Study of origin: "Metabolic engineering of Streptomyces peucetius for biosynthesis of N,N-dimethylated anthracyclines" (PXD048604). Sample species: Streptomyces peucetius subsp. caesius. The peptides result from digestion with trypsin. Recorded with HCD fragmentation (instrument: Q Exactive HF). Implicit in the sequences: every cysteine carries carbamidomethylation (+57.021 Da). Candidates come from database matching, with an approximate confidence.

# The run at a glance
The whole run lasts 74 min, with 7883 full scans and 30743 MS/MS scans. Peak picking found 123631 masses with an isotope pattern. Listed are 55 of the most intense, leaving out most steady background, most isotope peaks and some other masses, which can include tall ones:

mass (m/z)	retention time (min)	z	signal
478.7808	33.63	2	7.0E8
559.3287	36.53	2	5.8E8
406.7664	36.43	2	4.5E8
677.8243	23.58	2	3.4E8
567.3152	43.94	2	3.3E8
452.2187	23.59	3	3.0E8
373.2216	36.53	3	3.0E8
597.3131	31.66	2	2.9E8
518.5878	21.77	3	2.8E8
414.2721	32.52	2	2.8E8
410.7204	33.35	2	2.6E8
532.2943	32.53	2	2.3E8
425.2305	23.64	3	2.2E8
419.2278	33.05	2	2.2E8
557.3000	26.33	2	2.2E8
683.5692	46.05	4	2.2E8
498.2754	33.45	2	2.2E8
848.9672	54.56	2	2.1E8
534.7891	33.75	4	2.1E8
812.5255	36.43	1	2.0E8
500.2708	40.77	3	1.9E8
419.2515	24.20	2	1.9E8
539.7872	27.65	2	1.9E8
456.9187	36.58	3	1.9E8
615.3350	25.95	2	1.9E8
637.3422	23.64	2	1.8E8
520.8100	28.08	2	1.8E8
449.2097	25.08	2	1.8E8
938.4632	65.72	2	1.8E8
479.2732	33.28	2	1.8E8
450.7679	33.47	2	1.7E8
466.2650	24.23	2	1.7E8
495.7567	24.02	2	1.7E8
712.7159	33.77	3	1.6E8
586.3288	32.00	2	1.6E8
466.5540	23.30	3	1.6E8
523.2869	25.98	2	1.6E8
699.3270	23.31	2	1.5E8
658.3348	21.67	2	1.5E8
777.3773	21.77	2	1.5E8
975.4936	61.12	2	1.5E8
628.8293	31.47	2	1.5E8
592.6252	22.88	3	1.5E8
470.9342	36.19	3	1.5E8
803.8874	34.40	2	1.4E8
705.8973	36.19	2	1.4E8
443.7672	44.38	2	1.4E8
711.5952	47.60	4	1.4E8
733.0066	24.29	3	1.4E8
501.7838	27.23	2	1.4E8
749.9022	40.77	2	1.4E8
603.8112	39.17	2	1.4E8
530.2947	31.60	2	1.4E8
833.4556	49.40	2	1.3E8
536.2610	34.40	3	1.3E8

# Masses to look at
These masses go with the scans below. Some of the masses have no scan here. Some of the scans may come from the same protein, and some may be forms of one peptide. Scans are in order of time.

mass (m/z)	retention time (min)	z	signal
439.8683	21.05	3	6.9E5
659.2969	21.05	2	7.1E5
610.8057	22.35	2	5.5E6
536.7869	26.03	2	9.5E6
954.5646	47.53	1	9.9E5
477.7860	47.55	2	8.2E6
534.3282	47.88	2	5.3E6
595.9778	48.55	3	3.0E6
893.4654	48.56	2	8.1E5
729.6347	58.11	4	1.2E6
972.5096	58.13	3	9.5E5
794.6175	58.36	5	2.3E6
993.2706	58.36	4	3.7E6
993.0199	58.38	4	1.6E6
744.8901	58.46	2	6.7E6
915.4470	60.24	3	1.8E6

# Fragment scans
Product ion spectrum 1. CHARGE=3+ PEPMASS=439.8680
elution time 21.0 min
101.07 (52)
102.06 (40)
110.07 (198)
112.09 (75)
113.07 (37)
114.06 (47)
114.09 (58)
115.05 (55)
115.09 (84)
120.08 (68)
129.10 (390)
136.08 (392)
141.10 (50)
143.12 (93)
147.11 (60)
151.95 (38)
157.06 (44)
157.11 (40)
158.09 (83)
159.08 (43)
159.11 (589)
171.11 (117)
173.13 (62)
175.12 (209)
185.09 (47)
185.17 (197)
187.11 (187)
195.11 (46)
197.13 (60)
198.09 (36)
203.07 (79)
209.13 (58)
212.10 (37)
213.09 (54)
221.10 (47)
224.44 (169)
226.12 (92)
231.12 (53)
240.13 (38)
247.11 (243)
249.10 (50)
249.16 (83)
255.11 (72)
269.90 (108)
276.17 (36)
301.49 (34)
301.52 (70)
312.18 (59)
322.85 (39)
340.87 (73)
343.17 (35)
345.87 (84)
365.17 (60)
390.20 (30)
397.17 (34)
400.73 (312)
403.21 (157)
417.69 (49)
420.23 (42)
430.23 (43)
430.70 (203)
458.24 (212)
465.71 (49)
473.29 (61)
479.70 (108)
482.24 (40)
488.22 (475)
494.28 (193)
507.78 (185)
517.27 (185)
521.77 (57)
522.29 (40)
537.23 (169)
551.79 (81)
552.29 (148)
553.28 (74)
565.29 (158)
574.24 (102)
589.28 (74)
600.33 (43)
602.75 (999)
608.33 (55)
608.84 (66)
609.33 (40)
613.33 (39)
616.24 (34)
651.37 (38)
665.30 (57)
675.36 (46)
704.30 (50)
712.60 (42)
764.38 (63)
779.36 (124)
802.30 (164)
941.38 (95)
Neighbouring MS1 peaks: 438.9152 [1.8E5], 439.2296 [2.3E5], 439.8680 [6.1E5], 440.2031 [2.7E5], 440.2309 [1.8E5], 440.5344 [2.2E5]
Possible sequences:
- IGGDDRDADRPM (firm, 99%)
Protein: Cytochrome ubiquinol oxidase subunit I (OGH68_18355, A0ABY6I8A9)
Identified fragments:
m/z 247.11: y2
m/z 403.21: y3
m/z 589.28: y5
m/z 704.30: y6
m/z 430.70: y7^2+
m/z 488.22: y8^2+
m/z 574.24: y10^2+
m/z 602.75: y11^2+
m/z 171.11: b2
m/z 479.70: y8-17^2+
m/z 143.12: a2
m/z 343.17: RDA internal
m/z 112.09: immonium R-17

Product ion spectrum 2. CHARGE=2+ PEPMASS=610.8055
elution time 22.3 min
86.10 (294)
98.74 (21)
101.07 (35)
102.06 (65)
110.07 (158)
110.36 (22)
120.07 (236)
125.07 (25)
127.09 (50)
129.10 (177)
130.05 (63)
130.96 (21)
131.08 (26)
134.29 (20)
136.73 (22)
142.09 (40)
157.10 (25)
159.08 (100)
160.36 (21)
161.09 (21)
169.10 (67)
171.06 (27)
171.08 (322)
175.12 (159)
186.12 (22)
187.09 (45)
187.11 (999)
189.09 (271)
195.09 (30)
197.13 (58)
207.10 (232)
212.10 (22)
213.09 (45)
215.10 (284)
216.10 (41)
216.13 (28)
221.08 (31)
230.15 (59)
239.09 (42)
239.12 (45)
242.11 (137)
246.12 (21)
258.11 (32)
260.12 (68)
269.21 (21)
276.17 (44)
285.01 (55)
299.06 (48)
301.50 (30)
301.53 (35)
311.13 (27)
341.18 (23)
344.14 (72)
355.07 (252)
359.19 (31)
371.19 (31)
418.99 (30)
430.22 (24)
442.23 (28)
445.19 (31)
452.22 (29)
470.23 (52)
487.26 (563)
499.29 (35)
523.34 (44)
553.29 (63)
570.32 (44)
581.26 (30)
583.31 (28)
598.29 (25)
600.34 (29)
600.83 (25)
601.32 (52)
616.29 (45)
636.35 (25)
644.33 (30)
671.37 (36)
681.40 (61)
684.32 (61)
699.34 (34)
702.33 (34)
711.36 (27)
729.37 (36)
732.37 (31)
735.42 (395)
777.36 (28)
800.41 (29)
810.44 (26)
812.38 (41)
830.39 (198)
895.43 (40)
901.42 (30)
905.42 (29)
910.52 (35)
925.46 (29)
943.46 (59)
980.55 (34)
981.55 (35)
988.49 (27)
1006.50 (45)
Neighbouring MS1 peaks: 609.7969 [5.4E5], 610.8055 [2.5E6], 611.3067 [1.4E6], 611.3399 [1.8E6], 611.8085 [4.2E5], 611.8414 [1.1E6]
Possible sequences: no reliable match

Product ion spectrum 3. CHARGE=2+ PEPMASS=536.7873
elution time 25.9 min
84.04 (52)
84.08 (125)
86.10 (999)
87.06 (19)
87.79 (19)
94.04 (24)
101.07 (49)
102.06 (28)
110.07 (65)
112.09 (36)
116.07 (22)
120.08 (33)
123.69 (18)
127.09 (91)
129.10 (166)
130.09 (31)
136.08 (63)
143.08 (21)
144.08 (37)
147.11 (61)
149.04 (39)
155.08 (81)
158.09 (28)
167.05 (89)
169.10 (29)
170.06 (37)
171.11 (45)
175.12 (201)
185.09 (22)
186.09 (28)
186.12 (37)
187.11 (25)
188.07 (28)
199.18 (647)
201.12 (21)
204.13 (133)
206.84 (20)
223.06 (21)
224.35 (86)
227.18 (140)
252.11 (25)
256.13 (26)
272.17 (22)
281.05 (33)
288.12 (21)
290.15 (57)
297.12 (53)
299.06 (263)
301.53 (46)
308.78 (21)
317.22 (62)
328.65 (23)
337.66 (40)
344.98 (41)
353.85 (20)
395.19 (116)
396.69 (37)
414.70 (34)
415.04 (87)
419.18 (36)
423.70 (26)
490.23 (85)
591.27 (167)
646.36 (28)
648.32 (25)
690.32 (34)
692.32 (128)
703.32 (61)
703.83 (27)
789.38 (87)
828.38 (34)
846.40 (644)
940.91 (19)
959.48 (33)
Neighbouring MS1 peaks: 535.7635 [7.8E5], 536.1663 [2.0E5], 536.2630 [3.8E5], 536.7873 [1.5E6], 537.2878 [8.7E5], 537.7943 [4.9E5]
Possible sequences:
- IIGPTTAEDR (firm, 99%)
Protein: cysteine desulfurase (OGH68_08305, A0ABY6I685)
Identified fragments:
m/z 175.12: y1
m/z 290.15: y2
m/z 419.18: y3
m/z 490.23: y4
m/z 591.27: y5
m/z 692.32: y6
m/z 789.38: y7
m/z 395.19: y7^2+
m/z 846.40: y8
m/z 423.70: y8^2+
m/z 959.48: y9
m/z 227.18: b2
m/z 158.09: y1-17
m/z 337.66: y6-18^2+
m/z 828.38: y8-18
m/z 414.70: y8-18^2+
m/z 199.18: a2
m/z 127.09: GP-28 internal
m/z 155.08: GP internal
m/z 171.11: IG internal
m/z 256.13: GPT internal
m/z 84.04: immonium E-18
m/z 86.10: immonium L/I
m/z 102.06: immonium E
m/z 112.09: immonium R-17

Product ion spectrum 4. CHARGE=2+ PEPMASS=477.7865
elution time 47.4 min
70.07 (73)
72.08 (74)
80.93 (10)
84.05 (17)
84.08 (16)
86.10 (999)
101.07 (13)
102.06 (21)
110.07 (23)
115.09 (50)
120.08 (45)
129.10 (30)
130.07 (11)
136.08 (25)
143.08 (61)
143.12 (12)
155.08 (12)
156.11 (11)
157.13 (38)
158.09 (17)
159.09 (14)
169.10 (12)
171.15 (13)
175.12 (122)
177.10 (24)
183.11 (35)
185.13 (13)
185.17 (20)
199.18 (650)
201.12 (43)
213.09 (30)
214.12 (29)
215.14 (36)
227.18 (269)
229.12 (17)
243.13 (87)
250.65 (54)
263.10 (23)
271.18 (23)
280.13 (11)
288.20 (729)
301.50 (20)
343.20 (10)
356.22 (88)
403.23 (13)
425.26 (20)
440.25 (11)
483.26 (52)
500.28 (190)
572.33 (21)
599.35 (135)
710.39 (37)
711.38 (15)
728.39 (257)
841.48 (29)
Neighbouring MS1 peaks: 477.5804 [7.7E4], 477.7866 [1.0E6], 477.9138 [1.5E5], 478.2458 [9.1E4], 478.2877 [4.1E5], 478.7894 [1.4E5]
Possible sequences:
- LLEVPDLR (firm, 99%)
Protein: cysteine desulfurase (OGH68_08305, A0ABY6I685)
Identified fragments:
m/z 175.12: y1
m/z 288.20: y2
m/z 403.23: y3
m/z 500.28: y4
m/z 250.65: y4^2+
m/z 599.35: y5
m/z 728.39: y6
m/z 841.48: y7
m/z 227.18: b2
m/z 356.22: b3
m/z 158.09: y1-17
m/z 271.18: y2-17
m/z 483.26: y4-17
m/z 710.39: y6-18
m/z 199.18: a2
m/z 201.12: EV-28 internal
m/z 213.09: PD internal
m/z 215.14: LE-28 internal
m/z 229.12: EV internal
m/z 243.13: LE internal
m/z 70.07: immonium P
m/z 72.08: immonium V
m/z 84.05: immonium E-18
m/z 86.10: immonium L/I
m/z 102.06: immonium E

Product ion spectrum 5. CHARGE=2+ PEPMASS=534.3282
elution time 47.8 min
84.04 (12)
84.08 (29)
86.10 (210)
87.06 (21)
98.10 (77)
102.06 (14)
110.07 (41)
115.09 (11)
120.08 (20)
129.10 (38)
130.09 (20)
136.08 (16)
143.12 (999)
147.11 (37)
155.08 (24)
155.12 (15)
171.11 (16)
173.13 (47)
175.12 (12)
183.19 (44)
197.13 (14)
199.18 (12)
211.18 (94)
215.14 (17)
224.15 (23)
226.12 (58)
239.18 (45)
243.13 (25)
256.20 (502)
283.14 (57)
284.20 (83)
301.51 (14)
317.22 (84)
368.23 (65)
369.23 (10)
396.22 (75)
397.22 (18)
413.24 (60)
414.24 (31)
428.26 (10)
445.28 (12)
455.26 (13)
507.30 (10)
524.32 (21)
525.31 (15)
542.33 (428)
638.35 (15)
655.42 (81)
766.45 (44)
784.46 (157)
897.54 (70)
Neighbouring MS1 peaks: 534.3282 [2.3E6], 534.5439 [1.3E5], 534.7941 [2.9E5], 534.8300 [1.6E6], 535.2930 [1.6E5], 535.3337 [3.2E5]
Possible sequences: unassigned

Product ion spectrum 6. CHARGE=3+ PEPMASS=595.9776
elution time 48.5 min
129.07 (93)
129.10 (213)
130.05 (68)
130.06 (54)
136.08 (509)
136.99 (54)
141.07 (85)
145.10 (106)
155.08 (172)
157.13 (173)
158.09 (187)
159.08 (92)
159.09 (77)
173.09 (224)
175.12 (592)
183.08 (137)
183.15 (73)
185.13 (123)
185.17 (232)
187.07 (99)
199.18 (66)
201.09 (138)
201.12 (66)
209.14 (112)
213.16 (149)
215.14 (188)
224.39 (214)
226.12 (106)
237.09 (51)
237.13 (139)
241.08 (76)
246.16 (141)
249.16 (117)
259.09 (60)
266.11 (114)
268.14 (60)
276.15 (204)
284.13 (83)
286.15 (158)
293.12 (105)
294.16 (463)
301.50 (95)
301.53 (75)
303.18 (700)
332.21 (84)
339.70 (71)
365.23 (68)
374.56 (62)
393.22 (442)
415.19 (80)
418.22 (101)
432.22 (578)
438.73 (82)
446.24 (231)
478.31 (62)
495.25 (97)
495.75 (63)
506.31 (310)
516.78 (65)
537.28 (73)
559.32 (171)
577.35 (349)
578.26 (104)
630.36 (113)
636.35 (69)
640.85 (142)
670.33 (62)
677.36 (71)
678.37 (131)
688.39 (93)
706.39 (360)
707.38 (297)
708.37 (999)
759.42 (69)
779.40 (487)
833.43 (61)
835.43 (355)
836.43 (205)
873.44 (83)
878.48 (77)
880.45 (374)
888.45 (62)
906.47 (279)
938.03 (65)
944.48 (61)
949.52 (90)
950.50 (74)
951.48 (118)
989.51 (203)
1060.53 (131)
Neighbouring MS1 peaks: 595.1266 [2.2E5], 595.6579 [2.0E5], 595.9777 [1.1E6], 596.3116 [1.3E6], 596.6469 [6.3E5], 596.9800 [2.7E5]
Possible sequences:
- GVHVLAEEATALYEGAR (firm, 99%)
Protein: cysteine desulfurase (OGH68_08305, A0ABY6I685)
Identified fragments:
m/z 175.12: y1
m/z 246.16: y2
m/z 303.18: y3
m/z 432.22: y4
m/z 708.37: y6
m/z 779.40: y7
m/z 880.45: y8
m/z 951.48: y9
m/z 294.16: b3
m/z 393.22: b4
m/z 506.31: b5
m/z 577.35: b6
m/z 706.39: b7
m/z 835.43: b8
m/z 418.22: b8^2+
m/z 906.47: b9
m/z 158.09: y1-17
m/z 286.15: y3-17
m/z 415.19: y4-17
m/z 578.26: y5-17
m/z 276.15: b3-18
m/z 688.39: b7-18
m/z 888.45: b9-18
m/z 989.51: b10-18
m/z 495.25: b10-18^2+
m/z 1060.53: b11-18
m/z 129.10: a2
m/z 365.23: a4
m/z 478.31: a5
m/z 129.07: GA internal
m/z 145.10: AT-28 internal
m/z 155.08: AT-18 internal
m/z 157.13: LA-28 internal
m/z 159.08: EG-28 internal
m/z 173.09: AT internal
m/z 183.08: AE-18 internal
m/z 185.13: LA internal
m/z 187.07: EG internal
m/z 201.09: AE internal
m/z 209.14: VH-28 internal
m/z 237.13: VH internal
m/z 241.08: EE-18 internal
m/z 259.09: EE internal
m/z 293.12: YE internal
m/z 136.08: immonium Y
Likely also present: VLSLAQQTADQAIAEAR (3+, m/z 595.66): b2 213.16, y4 446.24, y5 559.32, y6 630.36, y8 873.44, y9 944.48

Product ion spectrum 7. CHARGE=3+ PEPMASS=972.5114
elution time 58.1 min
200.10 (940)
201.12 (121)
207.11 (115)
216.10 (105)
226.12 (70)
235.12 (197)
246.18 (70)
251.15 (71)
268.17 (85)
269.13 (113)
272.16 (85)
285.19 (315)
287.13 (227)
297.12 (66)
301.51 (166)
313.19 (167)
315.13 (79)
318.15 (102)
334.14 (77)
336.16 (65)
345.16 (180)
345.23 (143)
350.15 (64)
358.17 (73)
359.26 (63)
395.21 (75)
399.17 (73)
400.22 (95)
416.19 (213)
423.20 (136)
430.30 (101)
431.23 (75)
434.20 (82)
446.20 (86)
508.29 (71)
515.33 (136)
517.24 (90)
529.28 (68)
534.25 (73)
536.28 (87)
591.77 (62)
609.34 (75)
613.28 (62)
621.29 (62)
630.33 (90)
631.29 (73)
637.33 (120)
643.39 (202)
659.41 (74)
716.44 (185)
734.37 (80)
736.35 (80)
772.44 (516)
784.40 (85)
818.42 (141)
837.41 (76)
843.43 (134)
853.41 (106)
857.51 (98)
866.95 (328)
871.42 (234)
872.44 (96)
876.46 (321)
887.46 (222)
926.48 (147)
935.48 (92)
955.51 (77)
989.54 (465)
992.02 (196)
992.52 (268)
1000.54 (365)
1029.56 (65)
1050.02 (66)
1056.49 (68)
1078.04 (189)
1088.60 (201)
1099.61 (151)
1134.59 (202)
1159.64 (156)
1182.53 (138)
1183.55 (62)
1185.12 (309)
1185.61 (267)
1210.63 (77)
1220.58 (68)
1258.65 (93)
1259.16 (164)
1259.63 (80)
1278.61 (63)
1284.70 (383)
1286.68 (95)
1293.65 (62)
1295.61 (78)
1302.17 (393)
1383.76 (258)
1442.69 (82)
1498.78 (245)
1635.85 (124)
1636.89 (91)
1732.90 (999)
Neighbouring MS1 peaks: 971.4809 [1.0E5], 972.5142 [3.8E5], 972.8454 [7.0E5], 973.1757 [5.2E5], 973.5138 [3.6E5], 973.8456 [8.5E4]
Possible sequences:
- GAAISFTLGDIHPHDVGQVLDEQGIAVR (firm, 99%)
Protein: cysteine desulfurase (OGH68_08305, A0ABY6I685)
Identified fragments:
m/z 345.23: y3
m/z 515.33: y5
m/z 643.39: y6
m/z 772.44: y7
m/z 887.46: y8
m/z 1000.54: y9
m/z 1099.61: y10
m/z 1284.70: y12
m/z 1383.76: y13
m/z 1498.78: y14
m/z 1635.85: y15
m/z 818.42: y15^2+
m/z 1732.90: y16
m/z 866.95: y16^2+
m/z 935.48: y17^2+
m/z 992.02: y18^2+
m/z 1078.04: y20^2+
m/z 1134.59: y21^2+
m/z 1185.12: y22^2+
m/z 1258.65: y23^2+
m/z 1302.17: y24^2+
m/z 200.10: b3
m/z 313.19: b4
m/z 400.22: b5
m/z 1210.63: y11-17
m/z 926.48: y17-18^2+
m/z 1293.65: y24-17^2+
m/z 529.28: b6-18
m/z 630.33: b7-18
m/z 1220.58: b24-18^2+
m/z 285.19: a4
m/z 201.12: IS internal
m/z 235.12: HP internal
m/z 251.15: IH internal
m/z 272.16: AIS internal
m/z 297.12: EQG-18 internal
m/z 315.13: EQG internal
m/z 318.15: SFT-18 internal
m/z 336.16: SFT internal
m/z 350.15: PHD internal
m/z 423.20: GDIH internal
m/z 992.52: y18^2+ iso1
m/z 1259.16: y23^2+ iso1
Likely also present: TTFKEETETDLFGEQAVLCGGTAALVK (3+, m/z 972.49): y2 246.18, y3 359.26, y4 430.30, y7 659.41, b6 736.35, y9 876.46, y10 989.54, b11 1295.61

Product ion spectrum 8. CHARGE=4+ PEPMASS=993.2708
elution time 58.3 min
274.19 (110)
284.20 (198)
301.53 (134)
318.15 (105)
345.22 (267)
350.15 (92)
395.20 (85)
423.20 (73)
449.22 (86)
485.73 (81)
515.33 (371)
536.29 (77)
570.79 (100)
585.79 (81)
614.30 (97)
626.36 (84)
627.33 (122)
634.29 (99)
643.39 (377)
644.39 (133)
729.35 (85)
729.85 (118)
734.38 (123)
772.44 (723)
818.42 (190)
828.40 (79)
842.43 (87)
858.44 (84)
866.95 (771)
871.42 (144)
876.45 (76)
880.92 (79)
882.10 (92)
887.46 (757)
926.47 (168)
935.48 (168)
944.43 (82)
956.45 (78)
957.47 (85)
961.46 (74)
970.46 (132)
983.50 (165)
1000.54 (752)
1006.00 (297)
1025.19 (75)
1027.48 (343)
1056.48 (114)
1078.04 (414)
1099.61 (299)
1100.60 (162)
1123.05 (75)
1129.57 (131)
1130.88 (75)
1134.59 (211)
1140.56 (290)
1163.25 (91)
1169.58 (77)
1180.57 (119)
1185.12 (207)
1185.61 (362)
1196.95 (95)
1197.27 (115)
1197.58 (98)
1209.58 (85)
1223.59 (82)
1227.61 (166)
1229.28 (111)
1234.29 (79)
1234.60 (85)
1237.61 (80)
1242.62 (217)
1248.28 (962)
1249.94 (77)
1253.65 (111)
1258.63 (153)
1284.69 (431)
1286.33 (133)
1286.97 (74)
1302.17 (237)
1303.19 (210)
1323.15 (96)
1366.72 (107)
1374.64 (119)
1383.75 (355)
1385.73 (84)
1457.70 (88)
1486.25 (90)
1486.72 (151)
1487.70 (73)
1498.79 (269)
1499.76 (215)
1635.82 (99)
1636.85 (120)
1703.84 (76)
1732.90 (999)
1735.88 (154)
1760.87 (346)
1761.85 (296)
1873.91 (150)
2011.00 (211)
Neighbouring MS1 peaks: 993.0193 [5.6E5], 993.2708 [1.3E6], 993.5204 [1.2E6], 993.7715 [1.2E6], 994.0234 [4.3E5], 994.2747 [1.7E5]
Possible sequences:
- IIGPTTAEDRGAAISFTLGDIHPHDVGQVLDEQGIAVR with an M+1 precursor (firm, 99%)
Protein: cysteine desulfurase (OGH68_08305, A0ABY6I685)
Identified fragments:
m/z 274.19: y2
m/z 345.22: y3
m/z 515.33: y5
m/z 643.39: y6
m/z 772.44: y7
m/z 887.46: y8
m/z 1000.54: y9
m/z 1099.61: y10
m/z 1284.69: y12
m/z 1383.75: y13
m/z 1498.79: y14
m/z 1635.82: y15
m/z 818.42: y15^2+
m/z 1732.90: y16
m/z 866.95: y16^2+
m/z 935.48: y17^2+
m/z 1078.04: y20^2+
m/z 1134.59: y21^2+
m/z 1185.12: y22^2+
m/z 1258.63: y23^2+
m/z 1302.17: y24^2+
m/z 1129.57: y32^3+
m/z 1163.25: y33^3+
m/z 1196.95: y34^3+
m/z 1229.28: y35^3+
m/z 1248.28: y36^3+
m/z 284.20: b3
m/z 1253.65: b13
m/z 627.33: b13^2+
m/z 1366.72: b14
m/z 957.47: b28^3+
m/z 626.36: y6-17
m/z 858.44: y16-17^2+
m/z 926.47: y17-18^2+
m/z 983.50: y18-17^2+
m/z 1385.73: y26-17^2+
m/z 1735.88: y33-17^2+
m/z 842.43: b17-18^2+
m/z 1227.61: b24-17^2+
m/z 350.15: PHD internal
m/z 423.20: GDIH internal
m/z 634.29: PHDVGQ internal

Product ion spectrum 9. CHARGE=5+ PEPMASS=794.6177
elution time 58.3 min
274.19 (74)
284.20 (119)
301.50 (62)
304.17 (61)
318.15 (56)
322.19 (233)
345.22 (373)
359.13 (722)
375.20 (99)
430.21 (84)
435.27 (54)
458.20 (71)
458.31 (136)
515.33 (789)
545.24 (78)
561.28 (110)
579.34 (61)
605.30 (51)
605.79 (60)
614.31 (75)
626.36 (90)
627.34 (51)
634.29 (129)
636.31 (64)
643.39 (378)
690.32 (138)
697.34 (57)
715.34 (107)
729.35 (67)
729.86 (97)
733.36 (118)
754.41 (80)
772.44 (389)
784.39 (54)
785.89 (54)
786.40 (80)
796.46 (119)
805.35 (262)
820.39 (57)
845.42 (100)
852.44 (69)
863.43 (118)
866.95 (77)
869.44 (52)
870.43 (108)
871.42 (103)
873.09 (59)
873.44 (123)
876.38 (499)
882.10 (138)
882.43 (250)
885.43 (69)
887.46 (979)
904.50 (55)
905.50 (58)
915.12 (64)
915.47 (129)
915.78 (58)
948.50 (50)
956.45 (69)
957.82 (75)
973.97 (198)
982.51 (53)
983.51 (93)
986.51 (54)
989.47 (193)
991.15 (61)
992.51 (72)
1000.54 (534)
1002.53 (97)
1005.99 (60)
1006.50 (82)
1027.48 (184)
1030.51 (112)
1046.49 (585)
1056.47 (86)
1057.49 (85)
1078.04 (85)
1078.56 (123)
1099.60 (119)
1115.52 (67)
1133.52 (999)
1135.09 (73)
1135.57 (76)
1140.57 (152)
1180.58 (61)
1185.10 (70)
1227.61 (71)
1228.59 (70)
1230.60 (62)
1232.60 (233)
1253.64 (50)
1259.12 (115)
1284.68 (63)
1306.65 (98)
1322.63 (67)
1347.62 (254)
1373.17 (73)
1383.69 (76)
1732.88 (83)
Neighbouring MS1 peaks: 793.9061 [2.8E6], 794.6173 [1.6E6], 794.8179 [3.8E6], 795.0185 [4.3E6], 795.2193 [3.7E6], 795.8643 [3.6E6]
Against scan 7, the neutral mass is about 1053.54 Da heavier. The peaks in common include scan 7's y8, y9, y10, y12, y16, y16^2+, y20^2+ and y22^2+. Moved by the same mass: scan 7's b3 to 1253.64 (b13 here).
Possible sequences:
- IIGPTTAEDRGAAISFTLGDIHPHDVGQVLDEQGIAVR (good, 90%)
Protein: cysteine desulfurase (OGH68_08305, A0ABY6I685)
Identified fragments:
m/z 274.19: y2
m/z 345.22: y3
m/z 458.31: y4
m/z 515.33: y5
m/z 643.39: y6
m/z 772.44: y7
m/z 887.46: y8
m/z 1000.54: y9
m/z 1099.60: y10
m/z 1284.68: y12
m/z 1732.88: y16
m/z 866.95: y16^2+
m/z 1078.04: y20^2+
m/z 1185.10: y22^2+
m/z 284.20: b3
m/z 1253.64: b13
m/z 626.36: y6-17
m/z 754.41: y7-18
m/z 869.44: y8-18
m/z 870.43: y8-17
m/z 983.51: y9-17
m/z 1227.61: b24-17^2+
m/z 634.29: PHDVGQ internal

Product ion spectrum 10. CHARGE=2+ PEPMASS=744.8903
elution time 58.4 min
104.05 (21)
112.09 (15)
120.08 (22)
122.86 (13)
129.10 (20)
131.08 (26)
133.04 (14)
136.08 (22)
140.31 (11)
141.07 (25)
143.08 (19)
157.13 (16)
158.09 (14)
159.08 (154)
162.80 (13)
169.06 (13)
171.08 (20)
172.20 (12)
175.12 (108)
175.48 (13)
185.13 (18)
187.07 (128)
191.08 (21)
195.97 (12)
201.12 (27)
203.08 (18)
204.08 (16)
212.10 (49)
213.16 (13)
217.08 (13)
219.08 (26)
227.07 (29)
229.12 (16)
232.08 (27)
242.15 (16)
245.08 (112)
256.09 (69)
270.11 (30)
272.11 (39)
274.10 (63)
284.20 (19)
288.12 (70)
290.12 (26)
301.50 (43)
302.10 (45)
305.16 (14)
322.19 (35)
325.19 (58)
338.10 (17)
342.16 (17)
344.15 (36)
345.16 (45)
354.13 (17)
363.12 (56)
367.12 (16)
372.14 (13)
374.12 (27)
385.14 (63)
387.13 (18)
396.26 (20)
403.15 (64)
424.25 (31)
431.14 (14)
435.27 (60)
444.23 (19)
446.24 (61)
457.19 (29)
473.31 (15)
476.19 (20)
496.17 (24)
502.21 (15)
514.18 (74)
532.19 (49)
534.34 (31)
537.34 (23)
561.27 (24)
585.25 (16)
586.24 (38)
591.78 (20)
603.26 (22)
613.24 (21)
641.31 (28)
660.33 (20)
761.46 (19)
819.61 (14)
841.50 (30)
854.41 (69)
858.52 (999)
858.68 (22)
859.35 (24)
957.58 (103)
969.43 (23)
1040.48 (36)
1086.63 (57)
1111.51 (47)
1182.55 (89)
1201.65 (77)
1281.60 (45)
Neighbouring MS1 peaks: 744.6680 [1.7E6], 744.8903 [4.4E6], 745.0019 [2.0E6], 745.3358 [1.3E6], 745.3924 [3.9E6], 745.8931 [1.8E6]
Possible sequences:
- TGEDEVPNLVLFR (firm, 99%)
Protein: Cytochrome ubiquinol oxidase subunit I (OGH68_18355, A0ABY6I8A9)
Identified fragments:
m/z 175.12: y1
m/z 322.19: y2
m/z 435.27: y3
m/z 534.34: y4
m/z 761.46: y6
m/z 858.52: y7
m/z 957.58: y8
m/z 1086.63: y9
m/z 1201.65: y10
m/z 159.08: b2
m/z 288.12: b3
m/z 403.15: b4
m/z 532.19: b5
m/z 158.09: y1-17
m/z 305.16: y2-17
m/z 841.50: y7-17
m/z 141.07: b2-18
m/z 270.11: b3-18
m/z 385.14: b4-18
m/z 514.18: b5-18
m/z 613.24: b6-18
m/z 131.08: a2
m/z 201.12: EV-28 internal
m/z 212.10: PN internal
m/z 213.16: LV internal
m/z 217.08: ED-28 internal
m/z 227.07: ED-18 internal
m/z 229.12: EV internal
m/z 245.08: ED internal
m/z 302.10: GED internal
m/z 325.19: PNL internal
m/z 344.15: DEV internal
m/z 374.12: EDE internal
m/z 424.25: VPNL internal
m/z 431.14: GEDE internal
m/z 537.34: PNLVL internal
m/z 112.09: immonium R-17
m/z 120.08: immonium F
Likely also present: DASMAMCALVAAADGHVDAAER (3+, m/z 744.67): b2 187.07, b3 274.10, y4 446.24, y5 561.27, y6 660.33, y8 854.41, y9 969.43, y10 1040.48, y11 1111.51, y12 1182.55

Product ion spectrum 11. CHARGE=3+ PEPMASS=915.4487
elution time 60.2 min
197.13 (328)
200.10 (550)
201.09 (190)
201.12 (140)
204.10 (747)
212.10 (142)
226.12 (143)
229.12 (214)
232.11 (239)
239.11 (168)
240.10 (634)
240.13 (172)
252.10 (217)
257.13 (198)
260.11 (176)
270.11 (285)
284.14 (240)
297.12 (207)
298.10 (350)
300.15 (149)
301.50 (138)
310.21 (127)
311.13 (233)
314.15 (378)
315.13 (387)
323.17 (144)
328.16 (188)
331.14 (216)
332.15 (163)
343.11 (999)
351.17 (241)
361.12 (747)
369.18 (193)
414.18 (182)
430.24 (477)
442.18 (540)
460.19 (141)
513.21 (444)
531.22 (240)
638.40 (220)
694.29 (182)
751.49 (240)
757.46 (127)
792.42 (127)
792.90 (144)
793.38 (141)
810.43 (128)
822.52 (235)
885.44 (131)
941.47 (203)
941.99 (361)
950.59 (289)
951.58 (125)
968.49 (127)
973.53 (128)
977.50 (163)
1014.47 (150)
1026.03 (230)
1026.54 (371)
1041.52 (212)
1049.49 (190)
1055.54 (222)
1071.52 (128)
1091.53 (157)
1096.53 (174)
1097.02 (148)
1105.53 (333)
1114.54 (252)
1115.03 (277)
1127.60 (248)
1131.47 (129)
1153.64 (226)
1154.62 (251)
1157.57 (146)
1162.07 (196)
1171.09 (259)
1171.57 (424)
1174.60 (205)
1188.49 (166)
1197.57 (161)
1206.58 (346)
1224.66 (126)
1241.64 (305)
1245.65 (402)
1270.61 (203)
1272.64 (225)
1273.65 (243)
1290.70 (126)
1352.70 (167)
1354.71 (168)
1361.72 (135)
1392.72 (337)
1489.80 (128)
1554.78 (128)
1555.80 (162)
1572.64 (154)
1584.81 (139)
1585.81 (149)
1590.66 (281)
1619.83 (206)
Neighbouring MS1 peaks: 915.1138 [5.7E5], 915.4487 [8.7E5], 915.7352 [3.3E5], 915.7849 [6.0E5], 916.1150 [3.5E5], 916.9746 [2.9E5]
Possible sequences: no confident match

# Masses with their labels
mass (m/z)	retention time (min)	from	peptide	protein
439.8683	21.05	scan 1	IGGDDRDADRPM	Cytochrome ubiquinol oxidase subunit I (A0ABY6I8A9)
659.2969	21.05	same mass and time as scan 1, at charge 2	IGGDDRDADRPM	Cytochrome ubiquinol oxidase subunit I (A0ABY6I8A9)
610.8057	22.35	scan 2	no label	-
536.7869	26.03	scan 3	IIGPTTAEDR	cysteine desulfurase (A0ABY6I685)
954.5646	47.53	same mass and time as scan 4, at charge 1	LLEVPDLR	cysteine desulfurase (A0ABY6I685)
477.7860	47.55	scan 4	LLEVPDLR	cysteine desulfurase (A0ABY6I685)
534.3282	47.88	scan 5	no label	-
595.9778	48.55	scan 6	GVHVLAEEATALYEGAR	cysteine desulfurase (A0ABY6I685)
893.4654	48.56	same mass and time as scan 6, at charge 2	GVHVLAEEATALYEGAR	cysteine desulfurase (A0ABY6I685)
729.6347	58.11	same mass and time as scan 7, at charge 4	GAAISFTLGDIHPHDVGQVLDEQGIAVR	cysteine desulfurase (A0ABY6I685)
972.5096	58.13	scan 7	GAAISFTLGDIHPHDVGQVLDEQGIAVR	cysteine desulfurase (A0ABY6I685)
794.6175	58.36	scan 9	IIGPTTAEDRGAAISFTLGDIHPHDVGQVLDEQGIAVR	cysteine desulfurase (A0ABY6I685)
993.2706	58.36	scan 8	IIGPTTAEDRGAAISFTLGDIHPHDVGQVLDEQGIAVR with an M+1 precursor	cysteine desulfurase (A0ABY6I685)
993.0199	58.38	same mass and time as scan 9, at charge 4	IIGPTTAEDRGAAISFTLGDIHPHDVGQVLDEQGIAVR	cysteine desulfurase (A0ABY6I685)
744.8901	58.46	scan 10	TGEDEVPNLVLFR	Cytochrome ubiquinol oxidase subunit I (A0ABY6I8A9)
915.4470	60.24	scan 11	no label	-

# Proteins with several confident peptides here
- Scans 1 and 10: 2 peptides of Cytochrome ubiquinol oxidase subunit I (OGH68_18355, A0ABY6I8A9). These scans cover residues 369-381 and 487-498 of its 502 residues.
- Scans 3, 4, 6, 7, 8 and 9: 5 peptides of cysteine desulfurase (OGH68_08305, A0ABY6I685). These scans cover residues 63-79 and 326-371 of its 418 residues.